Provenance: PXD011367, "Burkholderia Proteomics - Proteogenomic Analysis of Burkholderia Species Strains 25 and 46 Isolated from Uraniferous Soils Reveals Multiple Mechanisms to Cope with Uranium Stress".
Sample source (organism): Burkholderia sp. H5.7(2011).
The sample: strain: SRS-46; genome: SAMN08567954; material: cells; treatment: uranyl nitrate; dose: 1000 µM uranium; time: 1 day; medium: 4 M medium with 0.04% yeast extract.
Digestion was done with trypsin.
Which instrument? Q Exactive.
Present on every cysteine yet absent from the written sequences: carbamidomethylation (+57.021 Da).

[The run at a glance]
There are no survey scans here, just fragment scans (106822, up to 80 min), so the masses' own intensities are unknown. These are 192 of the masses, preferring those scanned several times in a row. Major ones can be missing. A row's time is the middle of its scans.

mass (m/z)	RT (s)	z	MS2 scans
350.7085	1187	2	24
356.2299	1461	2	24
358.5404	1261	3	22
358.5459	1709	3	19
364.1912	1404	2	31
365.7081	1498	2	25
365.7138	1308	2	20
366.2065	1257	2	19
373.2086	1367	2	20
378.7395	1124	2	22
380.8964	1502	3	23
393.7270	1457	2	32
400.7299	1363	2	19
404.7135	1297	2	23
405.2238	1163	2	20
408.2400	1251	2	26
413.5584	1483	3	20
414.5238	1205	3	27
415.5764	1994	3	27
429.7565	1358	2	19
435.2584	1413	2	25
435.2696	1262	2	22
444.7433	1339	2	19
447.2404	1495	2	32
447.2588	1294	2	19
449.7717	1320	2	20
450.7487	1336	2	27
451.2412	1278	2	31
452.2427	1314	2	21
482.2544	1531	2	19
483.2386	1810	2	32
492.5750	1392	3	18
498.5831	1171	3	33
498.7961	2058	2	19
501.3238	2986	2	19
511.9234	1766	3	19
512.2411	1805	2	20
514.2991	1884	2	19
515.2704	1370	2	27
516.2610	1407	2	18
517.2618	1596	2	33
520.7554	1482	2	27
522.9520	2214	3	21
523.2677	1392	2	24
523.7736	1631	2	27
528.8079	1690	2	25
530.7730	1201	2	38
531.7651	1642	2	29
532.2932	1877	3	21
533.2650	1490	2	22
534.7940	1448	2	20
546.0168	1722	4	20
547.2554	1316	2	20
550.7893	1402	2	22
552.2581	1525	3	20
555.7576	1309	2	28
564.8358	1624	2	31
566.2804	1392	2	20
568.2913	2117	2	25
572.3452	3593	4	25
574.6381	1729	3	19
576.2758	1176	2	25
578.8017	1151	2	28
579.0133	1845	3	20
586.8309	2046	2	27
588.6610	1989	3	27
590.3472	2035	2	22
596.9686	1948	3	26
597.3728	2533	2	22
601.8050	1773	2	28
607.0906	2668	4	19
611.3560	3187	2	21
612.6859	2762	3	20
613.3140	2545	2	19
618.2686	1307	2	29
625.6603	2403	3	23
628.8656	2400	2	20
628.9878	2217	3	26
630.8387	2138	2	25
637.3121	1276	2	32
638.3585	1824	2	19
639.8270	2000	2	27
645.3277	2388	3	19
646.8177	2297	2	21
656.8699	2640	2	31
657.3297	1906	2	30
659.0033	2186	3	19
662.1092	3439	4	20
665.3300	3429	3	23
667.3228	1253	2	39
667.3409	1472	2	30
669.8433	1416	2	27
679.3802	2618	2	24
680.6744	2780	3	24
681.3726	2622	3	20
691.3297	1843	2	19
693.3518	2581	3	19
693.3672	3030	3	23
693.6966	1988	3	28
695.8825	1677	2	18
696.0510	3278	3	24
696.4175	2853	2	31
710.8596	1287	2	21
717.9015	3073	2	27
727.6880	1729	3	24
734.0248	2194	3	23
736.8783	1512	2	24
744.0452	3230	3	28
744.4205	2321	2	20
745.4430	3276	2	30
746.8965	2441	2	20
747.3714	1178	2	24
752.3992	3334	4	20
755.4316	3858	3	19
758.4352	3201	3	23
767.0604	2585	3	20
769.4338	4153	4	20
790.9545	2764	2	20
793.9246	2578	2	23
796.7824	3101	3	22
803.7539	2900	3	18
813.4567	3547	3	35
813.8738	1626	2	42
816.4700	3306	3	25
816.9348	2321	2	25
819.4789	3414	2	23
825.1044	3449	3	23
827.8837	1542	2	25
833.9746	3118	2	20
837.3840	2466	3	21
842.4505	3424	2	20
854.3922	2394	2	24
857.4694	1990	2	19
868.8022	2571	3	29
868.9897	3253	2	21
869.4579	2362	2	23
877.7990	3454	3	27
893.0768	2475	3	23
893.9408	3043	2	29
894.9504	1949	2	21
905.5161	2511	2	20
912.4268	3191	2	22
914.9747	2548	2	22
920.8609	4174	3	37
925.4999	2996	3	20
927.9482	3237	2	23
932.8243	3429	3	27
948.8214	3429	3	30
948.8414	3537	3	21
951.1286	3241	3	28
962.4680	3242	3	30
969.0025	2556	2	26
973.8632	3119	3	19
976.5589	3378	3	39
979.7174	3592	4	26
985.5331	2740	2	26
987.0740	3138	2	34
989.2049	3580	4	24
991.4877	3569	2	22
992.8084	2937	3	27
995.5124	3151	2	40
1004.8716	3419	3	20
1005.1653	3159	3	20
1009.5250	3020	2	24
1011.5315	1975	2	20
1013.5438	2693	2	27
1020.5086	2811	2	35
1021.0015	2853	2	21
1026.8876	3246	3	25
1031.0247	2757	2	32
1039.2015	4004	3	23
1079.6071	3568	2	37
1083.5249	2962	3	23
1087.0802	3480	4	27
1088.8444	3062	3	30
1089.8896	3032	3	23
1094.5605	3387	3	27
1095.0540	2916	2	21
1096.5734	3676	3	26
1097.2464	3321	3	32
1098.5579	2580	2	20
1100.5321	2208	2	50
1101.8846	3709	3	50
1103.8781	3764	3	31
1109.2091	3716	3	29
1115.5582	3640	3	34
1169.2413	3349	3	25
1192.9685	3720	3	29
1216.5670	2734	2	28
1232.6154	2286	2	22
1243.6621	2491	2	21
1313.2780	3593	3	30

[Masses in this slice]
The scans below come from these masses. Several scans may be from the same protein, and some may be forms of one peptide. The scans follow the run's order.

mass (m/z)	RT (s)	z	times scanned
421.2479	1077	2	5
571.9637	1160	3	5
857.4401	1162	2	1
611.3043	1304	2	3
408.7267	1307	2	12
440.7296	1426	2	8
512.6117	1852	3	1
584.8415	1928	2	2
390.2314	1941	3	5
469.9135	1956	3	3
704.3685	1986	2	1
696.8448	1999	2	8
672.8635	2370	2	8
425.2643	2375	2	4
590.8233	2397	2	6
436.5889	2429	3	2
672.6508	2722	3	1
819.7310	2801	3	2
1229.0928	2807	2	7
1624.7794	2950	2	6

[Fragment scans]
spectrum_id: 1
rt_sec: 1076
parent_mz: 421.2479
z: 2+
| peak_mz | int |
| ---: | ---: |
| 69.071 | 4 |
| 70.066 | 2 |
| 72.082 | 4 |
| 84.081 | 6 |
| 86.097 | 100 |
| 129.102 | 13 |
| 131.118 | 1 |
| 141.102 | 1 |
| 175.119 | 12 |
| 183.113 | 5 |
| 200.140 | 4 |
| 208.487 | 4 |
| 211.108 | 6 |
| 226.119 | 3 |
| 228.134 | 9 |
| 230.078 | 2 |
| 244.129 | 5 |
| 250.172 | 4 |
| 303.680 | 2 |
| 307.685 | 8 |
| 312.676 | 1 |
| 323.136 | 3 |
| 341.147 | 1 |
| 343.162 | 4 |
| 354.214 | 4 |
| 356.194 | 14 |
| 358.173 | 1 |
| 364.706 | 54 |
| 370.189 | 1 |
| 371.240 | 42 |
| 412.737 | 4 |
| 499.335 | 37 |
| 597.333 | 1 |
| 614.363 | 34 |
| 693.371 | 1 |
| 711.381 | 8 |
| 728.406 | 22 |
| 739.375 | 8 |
Fragment assignments: 175.119 y1 +R, 371.240 y3 +PV, 499.335 y4 +K, 250.172 y4^2, 614.363 y5 +D, 307.685 y5^2, 728.406 y6 +N, 364.706 y6^2, 228.134 b2 +IN, 343.162 b3 +D, 354.214 y3-17, 597.333 y5-17, 711.381 y6-17, 356.194 y6-17^2, 211.108 b2-17, 200.140 a2, 412.737 parent-17^2, 230.078 internal ND, 244.129 internal DK, 358.173 internal NDK, 70.066 imm. P, 72.082 imm. V, 84.081 imm. K-17, 86.097 imm. L/I
Proposed peptide: INDKPVR, 99%
Protein: Peptidase S41 (WK67_18715, A0AAU8UZ78, Burkholderia ubonensis)

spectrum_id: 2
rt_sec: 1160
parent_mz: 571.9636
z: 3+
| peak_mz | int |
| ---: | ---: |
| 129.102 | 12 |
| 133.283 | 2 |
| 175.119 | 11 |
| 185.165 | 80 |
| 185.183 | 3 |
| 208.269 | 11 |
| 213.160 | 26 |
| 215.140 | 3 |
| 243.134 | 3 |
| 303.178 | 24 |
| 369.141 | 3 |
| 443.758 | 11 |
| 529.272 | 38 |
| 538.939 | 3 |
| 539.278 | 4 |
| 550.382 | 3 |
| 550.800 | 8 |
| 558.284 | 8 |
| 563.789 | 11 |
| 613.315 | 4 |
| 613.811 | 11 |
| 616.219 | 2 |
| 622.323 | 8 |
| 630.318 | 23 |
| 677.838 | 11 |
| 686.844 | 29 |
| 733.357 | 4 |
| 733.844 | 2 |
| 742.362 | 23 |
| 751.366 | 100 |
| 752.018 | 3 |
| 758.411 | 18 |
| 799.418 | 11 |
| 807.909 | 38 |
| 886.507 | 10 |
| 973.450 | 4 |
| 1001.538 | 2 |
Fragment assignments: 175.119 y1 +R, 303.178 y2 +Q, 529.272 y4 +PE, 630.318 y5 +T, 758.411 y6 +K, 886.507 y7 +K, 443.758 y7^2, 1001.538 y8 +D, 622.323 y10^2 +QN, 686.844 y11^2 +E, 751.366 y12^2 +E, 807.909 y13^2 +L, 538.939 y13^3, 213.160 b2 +VL, 613.315 y10-18^2, 613.811 y10-17^2, 677.838 y11-18^2, 742.362 y12-18^2, 185.165 a2, 215.140 internal LE-28, 243.134 internal LE, 539.278 y13^3 M+1
Proposed peptide: VLEEQNDKKTPEQR, 99%
Protein: Peptidase S41 (WK67_18715, A0AAU8UZ78, Burkholderia ubonensis)

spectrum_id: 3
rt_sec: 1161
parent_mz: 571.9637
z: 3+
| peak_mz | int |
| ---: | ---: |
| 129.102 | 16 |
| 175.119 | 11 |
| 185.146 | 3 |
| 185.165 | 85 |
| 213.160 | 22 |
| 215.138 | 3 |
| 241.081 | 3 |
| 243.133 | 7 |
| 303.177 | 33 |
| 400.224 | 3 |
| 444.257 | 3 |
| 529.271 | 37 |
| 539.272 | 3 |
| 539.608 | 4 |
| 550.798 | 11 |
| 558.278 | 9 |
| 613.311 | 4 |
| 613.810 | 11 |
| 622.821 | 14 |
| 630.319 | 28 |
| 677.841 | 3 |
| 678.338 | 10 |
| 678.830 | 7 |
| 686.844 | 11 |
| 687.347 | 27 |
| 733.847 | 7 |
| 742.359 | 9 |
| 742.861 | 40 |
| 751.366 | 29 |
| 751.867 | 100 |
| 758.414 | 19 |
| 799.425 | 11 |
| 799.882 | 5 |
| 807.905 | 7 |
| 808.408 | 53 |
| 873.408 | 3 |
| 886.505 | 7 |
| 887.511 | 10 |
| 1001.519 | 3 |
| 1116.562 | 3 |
Same precursor as scan 2 and at about the same time. Recurring here: that scan's y2, y4, y5, y6, y7, y11^2, y12^2 and y13^2.
Fragment assignments: 175.119 y1 +R, 303.177 y2 +Q, 529.271 y4 +PE, 630.319 y5 +T, 758.414 y6 +K, 886.505 y7 +K, 686.844 y11^2, 751.366 y12^2 +E, 807.905 y13^2 +L, 213.160 b2 +VL, 613.311 y10-18^2, 613.810 y10-17^2, 677.841 y11-18^2, 742.359 y12-18^2, 185.165 a2, 215.138 internal LE-28, 243.133 internal LE
Proposed peptide: VLEEQNDKKTPEQR, 99%
Protein: Peptidase S41 (WK67_18715, A0AAU8UZ78, Burkholderia ubonensis)

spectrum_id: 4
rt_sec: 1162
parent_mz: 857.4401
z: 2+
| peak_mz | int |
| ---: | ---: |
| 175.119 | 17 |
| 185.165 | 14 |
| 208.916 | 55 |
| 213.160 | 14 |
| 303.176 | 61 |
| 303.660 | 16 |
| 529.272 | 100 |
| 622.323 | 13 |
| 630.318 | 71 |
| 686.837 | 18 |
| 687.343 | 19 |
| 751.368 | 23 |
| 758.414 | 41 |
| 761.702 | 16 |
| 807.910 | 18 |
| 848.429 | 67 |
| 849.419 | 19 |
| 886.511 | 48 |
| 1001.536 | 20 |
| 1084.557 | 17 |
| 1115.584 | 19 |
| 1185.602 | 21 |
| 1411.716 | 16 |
Same neutral mass as scan 2, at another charge and at about the same time. Recurring here: scan 2's y5, y6, y7, y8, y10^2, y11^2, y12^2 and y13^2.
Fragment assignments: 175.119 y1 +R, 303.176 y2 +Q, 529.272 y4 +PE, 630.318 y5 +T, 758.414 y6 +K, 886.511 y7 +K, 1001.536 y8 +D, 1115.584 y9 +N, 622.323 y10^2 +Q, 686.837 y11^2 +E, 751.368 y12^2 +E, 807.910 y13^2 +L, 213.160 b2 +VL, 1084.557 b9, 1185.602 b10 +T, 1411.716 b12 +PE, 185.165 a2, 848.429 parent-18^2, 687.343 y11^2 M+1
Proposed peptide: VLEEQNDKKTPEQR, 99%
Protein: Peptidase S41 (WK67_18715, A0AAU8UZ78, Burkholderia ubonensis)

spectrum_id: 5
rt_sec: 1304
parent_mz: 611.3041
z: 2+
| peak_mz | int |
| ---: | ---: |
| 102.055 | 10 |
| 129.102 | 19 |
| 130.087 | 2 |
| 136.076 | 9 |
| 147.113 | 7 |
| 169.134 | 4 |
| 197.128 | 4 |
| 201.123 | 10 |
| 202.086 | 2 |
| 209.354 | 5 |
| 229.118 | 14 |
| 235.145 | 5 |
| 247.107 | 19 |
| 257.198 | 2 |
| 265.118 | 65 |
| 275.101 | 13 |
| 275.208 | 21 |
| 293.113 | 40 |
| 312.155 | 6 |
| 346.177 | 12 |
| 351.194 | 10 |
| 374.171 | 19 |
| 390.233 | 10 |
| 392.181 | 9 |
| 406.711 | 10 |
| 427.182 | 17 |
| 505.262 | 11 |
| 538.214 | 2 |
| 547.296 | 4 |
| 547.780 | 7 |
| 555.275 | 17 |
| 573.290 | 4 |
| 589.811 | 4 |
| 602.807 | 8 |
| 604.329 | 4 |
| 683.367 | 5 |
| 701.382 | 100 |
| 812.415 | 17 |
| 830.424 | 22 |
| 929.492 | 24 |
Fragment assignments: 147.113 y1 +K, 275.208 y2 +K, 390.233 y3 +D, 505.262 y4 +D, 604.329 y5 +V, 701.382 y6 +P, 351.194 y6^2, 830.424 y7 +E, 929.492 y8 +V, 293.113 b2 +EY, 392.181 b3 +V, 129.102 y1-18, 130.087 y1-17, 257.198 y2-18, 683.367 y6-18, 812.415 y7-18, 406.711 y7-18^2, 275.101 b2-18, 374.171 b3-18, 102.055 a1, 265.118 a2, 169.134 internal PV-28, 197.128 internal PV, 201.123 internal VE-28, 229.118 internal VE, 312.155 internal PVD, 427.182 internal PVDD, 555.275 internal PVDDK, 136.076 imm. Y
Proposed peptide: EYVEPVDDKK, 99%
Protein: Peptidase S41 (WK67_18715, A0AAU8UZ78, Burkholderia ubonensis)

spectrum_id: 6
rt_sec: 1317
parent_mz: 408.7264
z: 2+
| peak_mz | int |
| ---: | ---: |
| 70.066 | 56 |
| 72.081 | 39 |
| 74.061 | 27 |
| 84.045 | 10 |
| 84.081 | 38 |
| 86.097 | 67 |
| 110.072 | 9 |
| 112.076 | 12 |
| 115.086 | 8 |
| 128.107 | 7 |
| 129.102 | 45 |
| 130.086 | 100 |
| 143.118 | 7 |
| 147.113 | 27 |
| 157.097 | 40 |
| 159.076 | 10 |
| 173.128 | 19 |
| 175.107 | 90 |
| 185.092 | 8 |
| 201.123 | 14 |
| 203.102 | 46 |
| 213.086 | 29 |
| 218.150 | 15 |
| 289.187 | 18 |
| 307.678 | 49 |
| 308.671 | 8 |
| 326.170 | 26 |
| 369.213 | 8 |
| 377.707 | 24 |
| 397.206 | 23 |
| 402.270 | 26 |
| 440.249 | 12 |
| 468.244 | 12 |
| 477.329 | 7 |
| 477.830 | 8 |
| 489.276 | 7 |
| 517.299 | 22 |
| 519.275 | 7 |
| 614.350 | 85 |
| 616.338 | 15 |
Fragment assignments: 147.113 y1 +K, 218.150 y2 +A, 289.187 y3 +A, 402.270 y4 +L, 517.299 y5 +D, 614.350 y6 +P, 307.678 y6^2, 203.102 b2 +TT, 129.102 y1-18, 130.086 y1-17, 201.123 y2-17, 185.092 b2-18, 74.061 a1, 175.107 a2, 213.086 internal PD, 326.170 internal PDL, 397.206 internal PDLA, 468.244 internal PDLAA, 70.066 imm. P, 84.081 imm. K-17, 86.097 imm. L/I
Proposed peptide: TTPDLAAK, 99%
Protein: a variant or close relative of Peptidase S41 (WK67_18715, A0AAU8UZ78, Burkholderia ubonensis)

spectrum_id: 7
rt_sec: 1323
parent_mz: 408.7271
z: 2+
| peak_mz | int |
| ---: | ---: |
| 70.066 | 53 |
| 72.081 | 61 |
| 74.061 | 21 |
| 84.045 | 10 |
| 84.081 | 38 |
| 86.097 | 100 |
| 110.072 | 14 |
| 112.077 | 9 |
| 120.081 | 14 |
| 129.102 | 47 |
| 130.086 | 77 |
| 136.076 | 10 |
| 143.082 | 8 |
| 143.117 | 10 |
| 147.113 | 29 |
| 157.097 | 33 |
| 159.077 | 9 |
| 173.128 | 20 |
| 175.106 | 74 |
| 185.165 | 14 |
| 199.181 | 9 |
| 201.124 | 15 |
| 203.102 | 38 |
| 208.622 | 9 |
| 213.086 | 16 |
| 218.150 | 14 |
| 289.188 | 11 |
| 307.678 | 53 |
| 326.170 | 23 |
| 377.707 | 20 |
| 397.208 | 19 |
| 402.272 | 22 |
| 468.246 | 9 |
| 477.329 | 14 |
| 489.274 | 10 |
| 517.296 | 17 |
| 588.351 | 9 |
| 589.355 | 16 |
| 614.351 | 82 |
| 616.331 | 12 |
Same precursor as scan 6 and at about the same time. The peaks in common include scan 6's b2, y1, y2, y3, y4, y5, y6 and y6^2.
Fragment assignments: 147.113 y1 +K, 218.150 y2 +A, 289.188 y3 +A, 402.272 y4 +L, 517.296 y5 +D, 614.351 y6 +P, 307.678 y6^2, 203.102 b2 +TT, 129.102 y1-18, 130.086 y1-17, 201.124 y2-17, 74.061 a1, 175.106 a2, 143.082 internal AA, 213.086 internal PD, 326.170 internal PDL, 397.208 internal PDLA, 468.246 internal PDLAA, 70.066 imm. P, 84.081 imm. K-17, 86.097 imm. L/I
Proposed peptide: TTPDLAAK, 99%
Protein: a variant or close relative of Peptidase S41 (WK67_18715, A0AAU8UZ78, Burkholderia ubonensis)

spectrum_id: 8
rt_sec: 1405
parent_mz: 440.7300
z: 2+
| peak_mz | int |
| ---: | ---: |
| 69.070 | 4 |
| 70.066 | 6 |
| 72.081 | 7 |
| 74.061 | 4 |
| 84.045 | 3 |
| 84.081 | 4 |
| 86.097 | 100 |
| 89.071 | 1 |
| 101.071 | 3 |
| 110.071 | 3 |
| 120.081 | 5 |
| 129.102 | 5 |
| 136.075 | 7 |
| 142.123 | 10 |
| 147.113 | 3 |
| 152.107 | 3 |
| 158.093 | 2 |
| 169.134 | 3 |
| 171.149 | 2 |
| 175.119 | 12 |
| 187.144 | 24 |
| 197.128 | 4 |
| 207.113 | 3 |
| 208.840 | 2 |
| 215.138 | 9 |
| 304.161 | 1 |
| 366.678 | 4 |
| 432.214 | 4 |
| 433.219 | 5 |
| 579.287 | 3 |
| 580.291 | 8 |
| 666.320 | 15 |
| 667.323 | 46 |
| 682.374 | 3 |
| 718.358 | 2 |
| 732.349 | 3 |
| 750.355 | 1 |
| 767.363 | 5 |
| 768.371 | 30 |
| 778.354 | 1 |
Fragment assignments: 175.119 y1 +R, 304.161 y2 +E, 432.214 y3 +Q, 579.287 y4 +F, 666.320 y5 +S, 767.363 y6 +T, 215.138 b2 +IT, 158.093 y1-17, 197.128 b2-18, 187.144 a2, 74.061 imm. T, 84.045 imm. E-18, 86.097 imm. L/I, 101.071 imm. Q, 120.081 imm. F
Proposed peptide: ITSFQER, 99%
Protein: Peptidase S41 (WK67_18715, A0AAU8UZ78, Burkholderia ubonensis)

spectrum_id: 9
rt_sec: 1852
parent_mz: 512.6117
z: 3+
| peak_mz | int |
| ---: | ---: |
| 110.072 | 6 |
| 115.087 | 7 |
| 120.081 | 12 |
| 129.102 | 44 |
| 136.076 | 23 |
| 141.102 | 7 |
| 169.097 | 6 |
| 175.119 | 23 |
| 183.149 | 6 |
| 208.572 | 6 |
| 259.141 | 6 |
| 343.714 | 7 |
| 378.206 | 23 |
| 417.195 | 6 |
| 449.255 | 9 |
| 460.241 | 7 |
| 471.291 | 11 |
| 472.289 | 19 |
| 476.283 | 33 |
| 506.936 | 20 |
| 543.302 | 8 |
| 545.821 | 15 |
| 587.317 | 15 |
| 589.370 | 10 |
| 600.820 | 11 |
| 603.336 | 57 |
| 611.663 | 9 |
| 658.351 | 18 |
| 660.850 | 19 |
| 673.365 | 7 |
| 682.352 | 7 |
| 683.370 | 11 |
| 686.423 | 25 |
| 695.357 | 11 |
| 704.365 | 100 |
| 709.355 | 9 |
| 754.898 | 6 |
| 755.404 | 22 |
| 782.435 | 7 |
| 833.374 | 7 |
Fragment assignments: 175.119 y1 +R, 476.283 y4 +TVT, 589.370 y5 +I, 686.423 y6 +P, 343.714 y6^2, 545.821 y9^2 +RTF, 603.336 y10^2 +D, 660.850 y11^2 +D, 704.365 y12^2 +S, 259.141 y2-17, 695.357 y12-18^2, 833.374 b7-17, 417.195 b7-17^2, 506.936 parent-17^3, 120.081 imm. F
Proposed peptide: KSDDRTFPITVTR, 99%
Protein: Peptidase S41 (WK67_18715, A0AAU8UZ78, Burkholderia ubonensis)

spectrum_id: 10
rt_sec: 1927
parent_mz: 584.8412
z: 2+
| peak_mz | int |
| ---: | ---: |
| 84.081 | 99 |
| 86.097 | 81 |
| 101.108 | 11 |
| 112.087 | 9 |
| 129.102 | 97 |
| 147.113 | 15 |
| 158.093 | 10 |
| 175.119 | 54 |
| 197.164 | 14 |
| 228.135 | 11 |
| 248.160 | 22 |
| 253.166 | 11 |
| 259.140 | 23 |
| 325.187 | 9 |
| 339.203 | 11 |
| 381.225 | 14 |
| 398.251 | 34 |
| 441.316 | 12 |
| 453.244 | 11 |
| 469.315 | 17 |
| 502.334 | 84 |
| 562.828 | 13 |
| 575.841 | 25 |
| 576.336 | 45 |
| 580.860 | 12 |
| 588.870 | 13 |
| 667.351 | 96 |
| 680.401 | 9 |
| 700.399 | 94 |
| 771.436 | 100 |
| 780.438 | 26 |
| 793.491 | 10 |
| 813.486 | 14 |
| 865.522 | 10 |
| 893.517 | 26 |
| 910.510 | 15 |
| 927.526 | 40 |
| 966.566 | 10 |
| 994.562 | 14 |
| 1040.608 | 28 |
Fragment assignments: 175.119 y1 +R, 502.334 y4 +LIT, 771.436 y7 +PGD, 927.526 y8 +R, 1040.608 y9 +I, 398.251 b4, 248.160 b5^2 +P, 667.351 b7 +GD, 780.438 b8 +L, 893.517 b9 +I, 994.562 b10 +T, 158.093 y1-17, 259.140 y2-17, 910.510 y8-17, 381.225 b4-17, 865.522 a9, 966.566 a10, 575.841 parent-18^2, 576.336 parent-17^2, 86.097 imm. L/I, 112.087 imm. R-17
Proposed peptide: AGIRPGDLITR, 99%
Protein: Peptidase S41 (WK67_18715, A0AAU8UZ78, Burkholderia ubonensis)

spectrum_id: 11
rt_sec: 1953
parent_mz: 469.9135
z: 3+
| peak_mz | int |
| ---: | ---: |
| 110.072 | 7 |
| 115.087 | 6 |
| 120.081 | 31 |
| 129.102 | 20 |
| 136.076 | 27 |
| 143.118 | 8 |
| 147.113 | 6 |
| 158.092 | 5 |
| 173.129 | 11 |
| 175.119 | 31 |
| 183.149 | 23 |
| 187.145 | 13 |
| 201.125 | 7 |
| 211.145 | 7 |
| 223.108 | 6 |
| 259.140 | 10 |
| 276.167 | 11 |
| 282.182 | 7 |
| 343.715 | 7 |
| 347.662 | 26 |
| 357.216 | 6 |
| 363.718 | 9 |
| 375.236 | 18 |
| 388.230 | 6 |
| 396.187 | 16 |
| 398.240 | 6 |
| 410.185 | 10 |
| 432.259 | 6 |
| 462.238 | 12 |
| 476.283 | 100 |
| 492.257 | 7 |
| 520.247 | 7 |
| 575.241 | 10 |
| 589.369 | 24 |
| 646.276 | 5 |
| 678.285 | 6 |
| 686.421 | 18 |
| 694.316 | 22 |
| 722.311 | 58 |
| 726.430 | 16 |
Compared with scan 9, the neutral mass is about 128.09 Da lighter. The peaks in common include that scan's y1, y4, y5, y6 and y6^2.
Fragment assignments: 175.119 y1 +R, 276.167 y2 +T, 375.236 y3 +V, 476.283 y4 +T, 589.369 y5 +I, 686.421 y6 +P, 343.715 y6^2, 575.241 b5, 722.311 b6 +F, 410.185 b7^2 +P, 158.092 y1-17, 259.140 y2-17, 694.316 a6, 173.129 internal TV-28, 183.149 internal PI-28, 201.125 internal TV, 211.145 internal PI, 120.081 imm. F
Proposed peptide: SDDRTFPITVTR, 99%
Protein: Peptidase S41 (WK67_18715, A0AAU8UZ78, Burkholderia ubonensis)

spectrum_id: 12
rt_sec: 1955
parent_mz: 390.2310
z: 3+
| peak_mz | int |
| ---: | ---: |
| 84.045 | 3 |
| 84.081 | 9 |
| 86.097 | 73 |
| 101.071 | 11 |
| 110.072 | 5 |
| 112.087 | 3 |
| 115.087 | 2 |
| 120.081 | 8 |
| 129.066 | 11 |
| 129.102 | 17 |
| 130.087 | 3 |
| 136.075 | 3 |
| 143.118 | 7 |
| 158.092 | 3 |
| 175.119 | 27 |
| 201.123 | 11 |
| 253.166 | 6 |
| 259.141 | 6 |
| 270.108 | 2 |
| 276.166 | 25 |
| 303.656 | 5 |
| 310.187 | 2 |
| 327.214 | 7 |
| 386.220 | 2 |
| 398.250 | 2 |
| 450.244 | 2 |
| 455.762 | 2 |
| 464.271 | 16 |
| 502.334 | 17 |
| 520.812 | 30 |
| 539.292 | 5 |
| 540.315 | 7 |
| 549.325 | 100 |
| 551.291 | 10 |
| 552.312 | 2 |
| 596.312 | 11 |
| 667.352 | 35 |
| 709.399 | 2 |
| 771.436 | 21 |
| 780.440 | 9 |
Same neutral mass as scan 10, in a different charge state and at about the same time. Shared peaks include scan 10's b4, b7, b8, y1, y4 and y7.
Fragment assignments: 175.119 y1 +R, 276.166 y2 +T, 502.334 y4 +LI, 771.436 y7 +PGD, 386.220 y7^2, 464.271 y8^2 +R, 520.812 y9^2 +I, 549.325 y10^2 +G, 129.066 b2 +AG, 398.250 b4 +IR, 667.352 b7 +PGD, 780.440 b8 +L, 158.092 y1-17, 259.141 y2-17, 455.762 y8-17^2, 540.315 y10-18^2, 101.071 a2, 270.108 internal PGD, 327.214 internal GIR, 86.097 imm. L/I, 112.087 imm. R-17
Proposed peptide: AGIRPGDLITR, 99%
Protein: Peptidase S41 (WK67_18715, A0AAU8UZ78, Burkholderia ubonensis)

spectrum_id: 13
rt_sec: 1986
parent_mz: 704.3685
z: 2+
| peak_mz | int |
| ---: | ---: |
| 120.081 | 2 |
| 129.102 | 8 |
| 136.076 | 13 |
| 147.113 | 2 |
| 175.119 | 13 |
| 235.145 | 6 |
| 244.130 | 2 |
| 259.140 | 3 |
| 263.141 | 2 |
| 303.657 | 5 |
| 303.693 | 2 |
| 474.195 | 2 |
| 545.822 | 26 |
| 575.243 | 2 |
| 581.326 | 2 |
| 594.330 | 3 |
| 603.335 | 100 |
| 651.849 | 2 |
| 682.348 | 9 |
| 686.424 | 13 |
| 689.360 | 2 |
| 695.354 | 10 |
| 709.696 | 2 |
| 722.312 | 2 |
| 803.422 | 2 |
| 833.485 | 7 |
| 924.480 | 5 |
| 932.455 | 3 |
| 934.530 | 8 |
Same neutral mass as scan 11, in a different charge state. Recurring here: scan 11's b5, b6, y1 and y6.
Fragment assignments: 175.119 y1 +R, 686.424 y6, 833.485 y7 +F, 934.530 y8 +T, 545.822 y9^2 +R, 603.335 y10^2 +D, 474.195 b4, 575.243 b5 +T, 722.312 b6 +F, 932.455 b8 +PI, 259.140 y2-17, 594.330 y10-18^2, 651.849 y11-18^2, 695.354 parent-18^2, 120.081 imm. F
Proposed peptide: SDDRTFPITVTR, 99%
Protein: Peptidase S41 (WK67_18715, A0AAU8UZ78, Burkholderia ubonensis)

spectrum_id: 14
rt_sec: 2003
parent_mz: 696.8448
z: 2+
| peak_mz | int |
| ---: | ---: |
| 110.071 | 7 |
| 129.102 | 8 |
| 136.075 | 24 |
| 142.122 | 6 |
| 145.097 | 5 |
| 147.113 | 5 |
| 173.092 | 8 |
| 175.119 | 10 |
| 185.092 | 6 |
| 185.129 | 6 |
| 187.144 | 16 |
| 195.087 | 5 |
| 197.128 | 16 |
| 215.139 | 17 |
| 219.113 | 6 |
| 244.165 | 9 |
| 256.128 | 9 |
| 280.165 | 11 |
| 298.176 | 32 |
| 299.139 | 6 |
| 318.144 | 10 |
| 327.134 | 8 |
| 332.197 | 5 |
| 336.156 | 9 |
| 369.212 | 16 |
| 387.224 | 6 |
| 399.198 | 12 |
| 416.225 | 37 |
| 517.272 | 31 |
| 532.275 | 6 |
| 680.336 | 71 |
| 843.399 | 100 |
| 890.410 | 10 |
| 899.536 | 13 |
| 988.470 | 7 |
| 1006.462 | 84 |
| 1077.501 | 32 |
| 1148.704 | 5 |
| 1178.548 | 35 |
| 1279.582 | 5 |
Fragment assignments: 175.119 y1 +R, 416.225 y4 +PSG, 517.272 y5 +T, 680.336 y6 +Y, 843.399 y7 +Y, 1006.462 y8 +Y, 1077.501 y9 +A, 1178.548 y10 +T, 215.139 b2 +LT, 387.224 b4 +TA, 399.198 y4-17, 197.128 b2-18, 298.176 b3-18, 369.212 b4-18, 532.275 b5-18, 187.144 a2, 145.097 internal TA-28, 173.092 internal TA, 185.092 internal PS, 299.139 internal YY-28, 318.144 internal TAY-18, 327.134 internal YY, 336.156 internal TAY, 136.075 imm. Y
Proposed peptide: LTTAYYYTPSGR, 99%
Protein: Peptidase S41 (WK67_18715, A0AAU8UZ78, Burkholderia ubonensis)

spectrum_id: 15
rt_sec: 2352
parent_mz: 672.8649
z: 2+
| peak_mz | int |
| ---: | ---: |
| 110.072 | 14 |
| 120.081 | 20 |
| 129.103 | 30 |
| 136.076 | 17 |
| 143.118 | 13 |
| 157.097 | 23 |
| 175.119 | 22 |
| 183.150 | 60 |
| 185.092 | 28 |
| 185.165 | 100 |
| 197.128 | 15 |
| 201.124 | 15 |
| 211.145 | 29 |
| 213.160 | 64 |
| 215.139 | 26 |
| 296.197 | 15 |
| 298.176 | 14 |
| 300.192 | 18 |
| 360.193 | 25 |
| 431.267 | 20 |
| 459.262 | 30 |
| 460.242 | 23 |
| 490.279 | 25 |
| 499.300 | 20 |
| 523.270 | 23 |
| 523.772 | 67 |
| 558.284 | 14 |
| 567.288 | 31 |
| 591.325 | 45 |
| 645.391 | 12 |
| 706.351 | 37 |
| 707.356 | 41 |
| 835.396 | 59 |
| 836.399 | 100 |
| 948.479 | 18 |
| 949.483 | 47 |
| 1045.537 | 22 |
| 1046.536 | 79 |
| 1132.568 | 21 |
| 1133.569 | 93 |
Fragment assignments: 175.119 y1 +R, 490.279 y4 +PAF, 591.325 y5 +T, 706.351 y6 +D, 835.396 y7 +E, 948.479 y8 +I, 1045.537 y9 +P, 523.270 y9^2, 1132.568 y10 +S, 213.160 b2 +VI, 300.192 b3 +S, 185.165 a2, 298.176 internal ISP, 120.081 imm. F
Proposed peptide: VISPIEDTPAFR, 99%
Protein: Peptidase S41 (WK67_18715, A0AAU8UZ78, Burkholderia ubonensis)

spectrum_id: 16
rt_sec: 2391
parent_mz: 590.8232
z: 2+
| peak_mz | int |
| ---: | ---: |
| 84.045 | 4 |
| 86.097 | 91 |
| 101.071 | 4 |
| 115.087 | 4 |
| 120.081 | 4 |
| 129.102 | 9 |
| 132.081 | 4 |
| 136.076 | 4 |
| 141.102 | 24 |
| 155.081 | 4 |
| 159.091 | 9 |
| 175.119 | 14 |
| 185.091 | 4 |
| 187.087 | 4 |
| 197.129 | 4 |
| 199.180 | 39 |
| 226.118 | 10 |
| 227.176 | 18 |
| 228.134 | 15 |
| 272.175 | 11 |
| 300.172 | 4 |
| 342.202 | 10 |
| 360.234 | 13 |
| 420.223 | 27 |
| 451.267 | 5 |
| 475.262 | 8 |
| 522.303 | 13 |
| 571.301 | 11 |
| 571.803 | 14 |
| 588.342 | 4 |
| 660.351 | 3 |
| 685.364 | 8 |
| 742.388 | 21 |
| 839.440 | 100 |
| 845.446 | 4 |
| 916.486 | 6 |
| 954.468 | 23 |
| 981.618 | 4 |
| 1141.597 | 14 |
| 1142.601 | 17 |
Fragment assignments: no assignments
Proposed peptide: unknown

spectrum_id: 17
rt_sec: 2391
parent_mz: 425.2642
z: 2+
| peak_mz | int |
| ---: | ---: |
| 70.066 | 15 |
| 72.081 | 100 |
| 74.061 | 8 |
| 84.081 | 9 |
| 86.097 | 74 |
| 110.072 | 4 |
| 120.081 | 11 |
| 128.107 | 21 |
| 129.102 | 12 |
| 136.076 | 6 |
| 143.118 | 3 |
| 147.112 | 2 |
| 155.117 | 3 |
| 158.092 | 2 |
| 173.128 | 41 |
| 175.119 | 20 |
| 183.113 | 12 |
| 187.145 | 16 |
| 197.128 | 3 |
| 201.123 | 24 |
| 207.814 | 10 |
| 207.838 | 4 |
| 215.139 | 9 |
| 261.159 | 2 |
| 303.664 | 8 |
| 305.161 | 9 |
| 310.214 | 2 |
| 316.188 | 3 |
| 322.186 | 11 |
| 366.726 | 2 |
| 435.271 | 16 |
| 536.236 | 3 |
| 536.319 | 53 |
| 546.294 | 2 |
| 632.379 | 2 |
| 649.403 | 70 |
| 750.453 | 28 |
Fragment assignments: 175.119 y1 +R, 322.186 y2 +F, 435.271 y3 +I, 536.319 y4 +T, 649.403 y5 +L, 750.453 y6 +T, 201.123 b2 +VT, 158.092 y1-17, 305.161 y2-17, 632.379 y5-17, 366.726 y6-18^2, 183.113 b2-18, 173.128 a2, 187.145 internal TL-28, 197.128 internal TL-18, 215.139 internal TL, 261.159 internal IF, 316.188 internal TLT, 72.081 imm. V, 74.061 imm. T, 86.097 imm. L/I, 120.081 imm. F
Proposed peptide: VTLTIFR, 99%
Protein: Peptidase S41 (WK67_18715, A0AAU8UZ78, Burkholderia ubonensis)

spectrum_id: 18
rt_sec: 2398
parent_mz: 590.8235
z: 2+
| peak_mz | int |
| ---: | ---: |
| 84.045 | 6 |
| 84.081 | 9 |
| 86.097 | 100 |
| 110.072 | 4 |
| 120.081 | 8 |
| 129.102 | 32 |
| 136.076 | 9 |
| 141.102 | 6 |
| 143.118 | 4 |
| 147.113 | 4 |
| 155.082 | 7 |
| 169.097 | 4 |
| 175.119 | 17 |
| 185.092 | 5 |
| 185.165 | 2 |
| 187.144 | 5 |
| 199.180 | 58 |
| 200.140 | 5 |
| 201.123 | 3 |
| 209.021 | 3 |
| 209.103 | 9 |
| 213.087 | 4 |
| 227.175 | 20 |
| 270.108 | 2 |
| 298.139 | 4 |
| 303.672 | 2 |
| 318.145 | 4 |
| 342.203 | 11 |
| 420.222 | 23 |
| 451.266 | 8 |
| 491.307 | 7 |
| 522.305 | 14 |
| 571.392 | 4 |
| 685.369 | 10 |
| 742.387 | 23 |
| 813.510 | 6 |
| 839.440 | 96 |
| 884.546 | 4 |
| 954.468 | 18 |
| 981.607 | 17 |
Fragment assignments: no assignments
Proposed peptide: no confident match

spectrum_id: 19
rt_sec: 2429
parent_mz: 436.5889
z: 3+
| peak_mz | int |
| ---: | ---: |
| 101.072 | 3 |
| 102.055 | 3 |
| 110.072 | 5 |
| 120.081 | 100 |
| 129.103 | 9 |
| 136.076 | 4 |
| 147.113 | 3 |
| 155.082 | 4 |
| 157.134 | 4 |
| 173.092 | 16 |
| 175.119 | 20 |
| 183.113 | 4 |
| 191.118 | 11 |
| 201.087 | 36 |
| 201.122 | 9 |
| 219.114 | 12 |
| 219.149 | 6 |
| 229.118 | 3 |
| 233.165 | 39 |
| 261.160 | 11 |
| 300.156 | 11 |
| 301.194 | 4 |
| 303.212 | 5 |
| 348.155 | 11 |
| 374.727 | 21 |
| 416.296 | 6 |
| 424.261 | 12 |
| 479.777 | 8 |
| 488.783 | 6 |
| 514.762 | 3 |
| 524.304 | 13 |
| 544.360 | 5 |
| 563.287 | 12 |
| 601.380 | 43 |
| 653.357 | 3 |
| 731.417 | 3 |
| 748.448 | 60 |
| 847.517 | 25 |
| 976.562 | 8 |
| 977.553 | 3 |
Fragment assignments: 175.119 y1 +R, 303.212 y2 +K, 416.296 y3 +I, 544.360 y4 +Q, 601.380 y5 +G, 301.194 y5^2, 748.448 y6 +F, 374.727 y6^2, 847.517 y7 +V, 424.261 y7^2, 976.562 y8 +E, 488.783 y8^2, 524.304 y9^2 +A, 261.160 b2 +LF, 731.417 y6-17, 479.777 y8-18^2, 233.165 a2, 173.092 internal AE-28, 191.118 internal FA-28, 201.087 internal AE, 201.122 internal EV-28, 219.114 internal FA, 229.118 internal EV, 300.156 internal AEV, 348.155 internal FAE, 101.072 imm. Q, 102.055 imm. E, 120.081 imm. F
Proposed peptide: LFAEVFGQIKR, 99%
Protein: Peptidase S41 (WK67_18715, A0AAU8UZ78, Burkholderia ubonensis)

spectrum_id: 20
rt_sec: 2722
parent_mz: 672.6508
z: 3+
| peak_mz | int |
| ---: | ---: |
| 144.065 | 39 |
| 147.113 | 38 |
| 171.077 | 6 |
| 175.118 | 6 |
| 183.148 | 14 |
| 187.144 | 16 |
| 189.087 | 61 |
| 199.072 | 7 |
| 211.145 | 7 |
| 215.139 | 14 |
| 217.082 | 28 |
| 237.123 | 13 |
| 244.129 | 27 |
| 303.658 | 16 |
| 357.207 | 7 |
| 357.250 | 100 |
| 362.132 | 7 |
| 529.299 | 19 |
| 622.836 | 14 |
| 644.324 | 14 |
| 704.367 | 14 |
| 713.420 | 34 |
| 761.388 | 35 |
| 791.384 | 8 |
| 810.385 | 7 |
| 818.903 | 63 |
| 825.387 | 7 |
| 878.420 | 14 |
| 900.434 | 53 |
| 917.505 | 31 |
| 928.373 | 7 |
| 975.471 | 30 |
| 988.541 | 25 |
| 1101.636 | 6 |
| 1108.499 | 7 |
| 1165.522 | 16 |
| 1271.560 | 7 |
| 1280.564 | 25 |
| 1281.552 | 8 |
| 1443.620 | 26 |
Fragment assignments: 147.113 y1 +K, 357.250 y3 +PL, 529.299 y5 +GD, 644.324 y6 +D, 791.384 y7 +F, 878.420 y8 +S, 975.471 y9 +P, 622.836 y11^2 +RL, 704.367 y12^2 +Y, 761.388 y13^2 +N, 818.903 y14^2 +D, 900.434 y15^2 +Y, 217.082 b2 +DT, 928.373 b7, 810.385 y14-17^2, 199.072 b2-18, 362.132 b3-18, 189.087 a2, 183.148 internal LP-28, 211.145 internal LP
Proposed peptide: DTYDNYRLPSFDGDPLK, 99%
Protein: Peptidase S41 (WK67_18715, A0AAU8UZ78, Burkholderia ubonensis)

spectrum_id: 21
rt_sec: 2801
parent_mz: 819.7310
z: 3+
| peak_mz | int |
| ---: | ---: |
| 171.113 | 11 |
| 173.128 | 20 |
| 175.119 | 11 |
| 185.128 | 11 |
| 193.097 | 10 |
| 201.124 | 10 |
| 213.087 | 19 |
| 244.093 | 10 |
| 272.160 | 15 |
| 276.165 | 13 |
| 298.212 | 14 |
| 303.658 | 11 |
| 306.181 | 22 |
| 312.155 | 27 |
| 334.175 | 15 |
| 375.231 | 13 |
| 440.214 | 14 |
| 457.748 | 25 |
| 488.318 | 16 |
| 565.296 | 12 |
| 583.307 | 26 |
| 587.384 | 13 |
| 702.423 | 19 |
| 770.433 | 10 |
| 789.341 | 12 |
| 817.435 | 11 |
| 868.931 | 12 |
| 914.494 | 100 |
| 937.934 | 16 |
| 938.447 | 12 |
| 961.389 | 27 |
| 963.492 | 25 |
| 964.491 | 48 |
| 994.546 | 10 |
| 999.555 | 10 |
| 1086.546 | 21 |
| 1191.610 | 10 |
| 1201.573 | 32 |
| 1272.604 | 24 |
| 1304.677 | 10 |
Fragment assignments: 175.119 y1 +R, 276.165 y2 +T, 375.231 y3 +V, 488.318 y4 +L, 587.384 y5 +V, 702.423 y6 +D, 817.435 y7 +D, 914.494 y8 +P, 457.748 y8^2, 1086.546 y10 +GD, 1201.573 y11 +D, 1272.604 y12 +A, 937.934 y17^2, 171.113 b2 +GI, 272.160 b3 +T, 583.307 b6 +PDV, 565.296 b6-18, 173.128 internal VT-28, 201.124 internal VT, 213.087 internal PD, 244.093 internal DQ, 312.155 internal PDV, 440.214 internal PVDQ
Proposed peptide: GITPDVPVDQYADGDPDDVLVTR, 99%
Protein: Peptidase S41 (WK67_18715, A0AAU8UZ78, Burkholderia ubonensis)

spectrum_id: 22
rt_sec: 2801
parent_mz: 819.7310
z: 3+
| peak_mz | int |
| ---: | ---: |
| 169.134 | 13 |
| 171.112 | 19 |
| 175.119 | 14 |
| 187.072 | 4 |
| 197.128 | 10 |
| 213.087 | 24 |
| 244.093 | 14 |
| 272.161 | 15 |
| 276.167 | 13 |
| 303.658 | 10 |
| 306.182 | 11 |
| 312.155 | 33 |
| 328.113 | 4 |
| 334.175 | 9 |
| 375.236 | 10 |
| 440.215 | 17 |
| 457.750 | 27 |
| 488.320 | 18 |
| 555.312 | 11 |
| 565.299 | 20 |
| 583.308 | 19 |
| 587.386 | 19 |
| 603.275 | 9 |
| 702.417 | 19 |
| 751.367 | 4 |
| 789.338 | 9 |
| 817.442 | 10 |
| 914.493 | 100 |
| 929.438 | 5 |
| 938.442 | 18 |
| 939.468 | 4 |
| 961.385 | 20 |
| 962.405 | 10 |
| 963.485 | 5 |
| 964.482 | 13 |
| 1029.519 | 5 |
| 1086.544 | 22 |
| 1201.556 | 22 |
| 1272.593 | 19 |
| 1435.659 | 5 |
Same precursor as scan 21 and at about the same time. The peaks in common include scan 21's y3, y4, y5, y6, y7, y8, y8^2 and y10.
Fragment assignments: 175.119 y1 +R, 276.167 y2 +T, 375.236 y3 +V, 488.320 y4 +L, 587.386 y5 +V, 702.417 y6 +D, 817.442 y7 +D, 914.493 y8 +P, 457.750 y8^2, 1029.519 y9 +D, 1086.544 y10 +G, 1435.659 y13 +YAD, 171.112 b2 +GI, 272.161 b3 +T, 583.308 b6 +PDV, 565.299 b6-18, 555.312 a6, 169.134 internal VP-28, 187.072 internal AD, 197.128 internal VP, 213.087 internal PD, 244.093 internal DQ, 312.155 internal PDV, 328.113 internal DPD, 440.215 internal PVDQ, 603.275 internal PVDQY
Proposed peptide: GITPDVPVDQYADGDPDDVLVTR, 99%
Protein: Peptidase S41 (WK67_18715, A0AAU8UZ78, Burkholderia ubonensis)

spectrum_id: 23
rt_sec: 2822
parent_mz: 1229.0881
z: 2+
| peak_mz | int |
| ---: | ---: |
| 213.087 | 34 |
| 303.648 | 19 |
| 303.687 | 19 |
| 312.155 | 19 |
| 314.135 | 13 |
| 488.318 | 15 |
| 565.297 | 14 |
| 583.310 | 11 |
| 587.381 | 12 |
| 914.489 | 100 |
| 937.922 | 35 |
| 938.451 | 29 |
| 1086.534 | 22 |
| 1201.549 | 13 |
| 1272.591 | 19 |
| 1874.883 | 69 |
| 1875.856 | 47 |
The same neutral mass as scan 21, in a different charge state and at about the same time. The peaks in common include scan 21's b6, y4, y5, y8, y10, y11, y12 and y17^2.
Fragment assignments: 488.318 y4, 587.381 y5 +V, 914.489 y8 +PDD, 1086.534 y10 +GD, 1201.549 y11 +D, 1272.591 y12 +A, 1874.883 y17, 937.922 y17^2, 583.310 b6, 565.297 b6-18, 213.087 internal PD, 312.155 internal PDV, 314.135 internal TPD
Proposed peptide: GITPDVPVDQYADGDPDDVLVTR, 90%
Protein: Peptidase S41 (WK67_18715, A0AAU8UZ78, Burkholderia ubonensis)

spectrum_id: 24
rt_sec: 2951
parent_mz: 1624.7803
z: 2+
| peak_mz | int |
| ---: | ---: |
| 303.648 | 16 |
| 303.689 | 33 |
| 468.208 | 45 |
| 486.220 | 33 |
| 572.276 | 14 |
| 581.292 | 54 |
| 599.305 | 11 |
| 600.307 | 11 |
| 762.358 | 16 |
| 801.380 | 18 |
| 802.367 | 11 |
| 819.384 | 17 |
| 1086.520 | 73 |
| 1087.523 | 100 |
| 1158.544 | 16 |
Fragment assignments: no assignments
Proposed peptide: no peptide assigned

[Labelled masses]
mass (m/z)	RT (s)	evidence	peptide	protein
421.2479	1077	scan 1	INDKPVR	Peptidase S41 (A0AAU8UZ78)
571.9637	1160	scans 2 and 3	VLEEQNDKKTPEQR	Peptidase S41 (A0AAU8UZ78)
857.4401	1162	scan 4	VLEEQNDKKTPEQR	Peptidase S41 (A0AAU8UZ78)
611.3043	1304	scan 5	EYVEPVDDKK	Peptidase S41 (A0AAU8UZ78)
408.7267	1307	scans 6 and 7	TTPDLAAK	a variant or close relative of Peptidase S41 (A0AAU8UZ78)
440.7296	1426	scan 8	ITSFQER	Peptidase S41 (A0AAU8UZ78)
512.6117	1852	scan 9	KSDDRTFPITVTR	Peptidase S41 (A0AAU8UZ78)
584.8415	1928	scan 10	AGIRPGDLITR	Peptidase S41 (A0AAU8UZ78)
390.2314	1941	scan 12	AGIRPGDLITR	Peptidase S41 (A0AAU8UZ78)
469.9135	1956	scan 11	SDDRTFPITVTR	Peptidase S41 (A0AAU8UZ78)
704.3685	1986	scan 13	SDDRTFPITVTR	Peptidase S41 (A0AAU8UZ78)
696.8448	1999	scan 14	LTTAYYYTPSGR	Peptidase S41 (A0AAU8UZ78)
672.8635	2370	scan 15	VISPIEDTPAFR	Peptidase S41 (A0AAU8UZ78)
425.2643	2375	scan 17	VTLTIFR	Peptidase S41 (A0AAU8UZ78)
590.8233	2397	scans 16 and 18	no label	-
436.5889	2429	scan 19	LFAEVFGQIKR	Peptidase S41 (A0AAU8UZ78)
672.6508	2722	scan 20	DTYDNYRLPSFDGDPLK	Peptidase S41 (A0AAU8UZ78)
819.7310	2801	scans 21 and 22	GITPDVPVDQYADGDPDDVLVTR	Peptidase S41 (A0AAU8UZ78)
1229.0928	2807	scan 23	GITPDVPVDQYADGDPDDVLVTR	Peptidase S41 (A0AAU8UZ78)
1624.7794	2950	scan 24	no label	-

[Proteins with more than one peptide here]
- Scans 1, 2, 3, 4, 5, 6, 7, 8, 9, 10, 11, 12, 13, 14, 15, 17, 19, 20, 21, 22 and 23: 14 peptides of Peptidase S41 (WK67_18715, A0AAU8UZ78, Burkholderia ubonensis) or of its close relatives.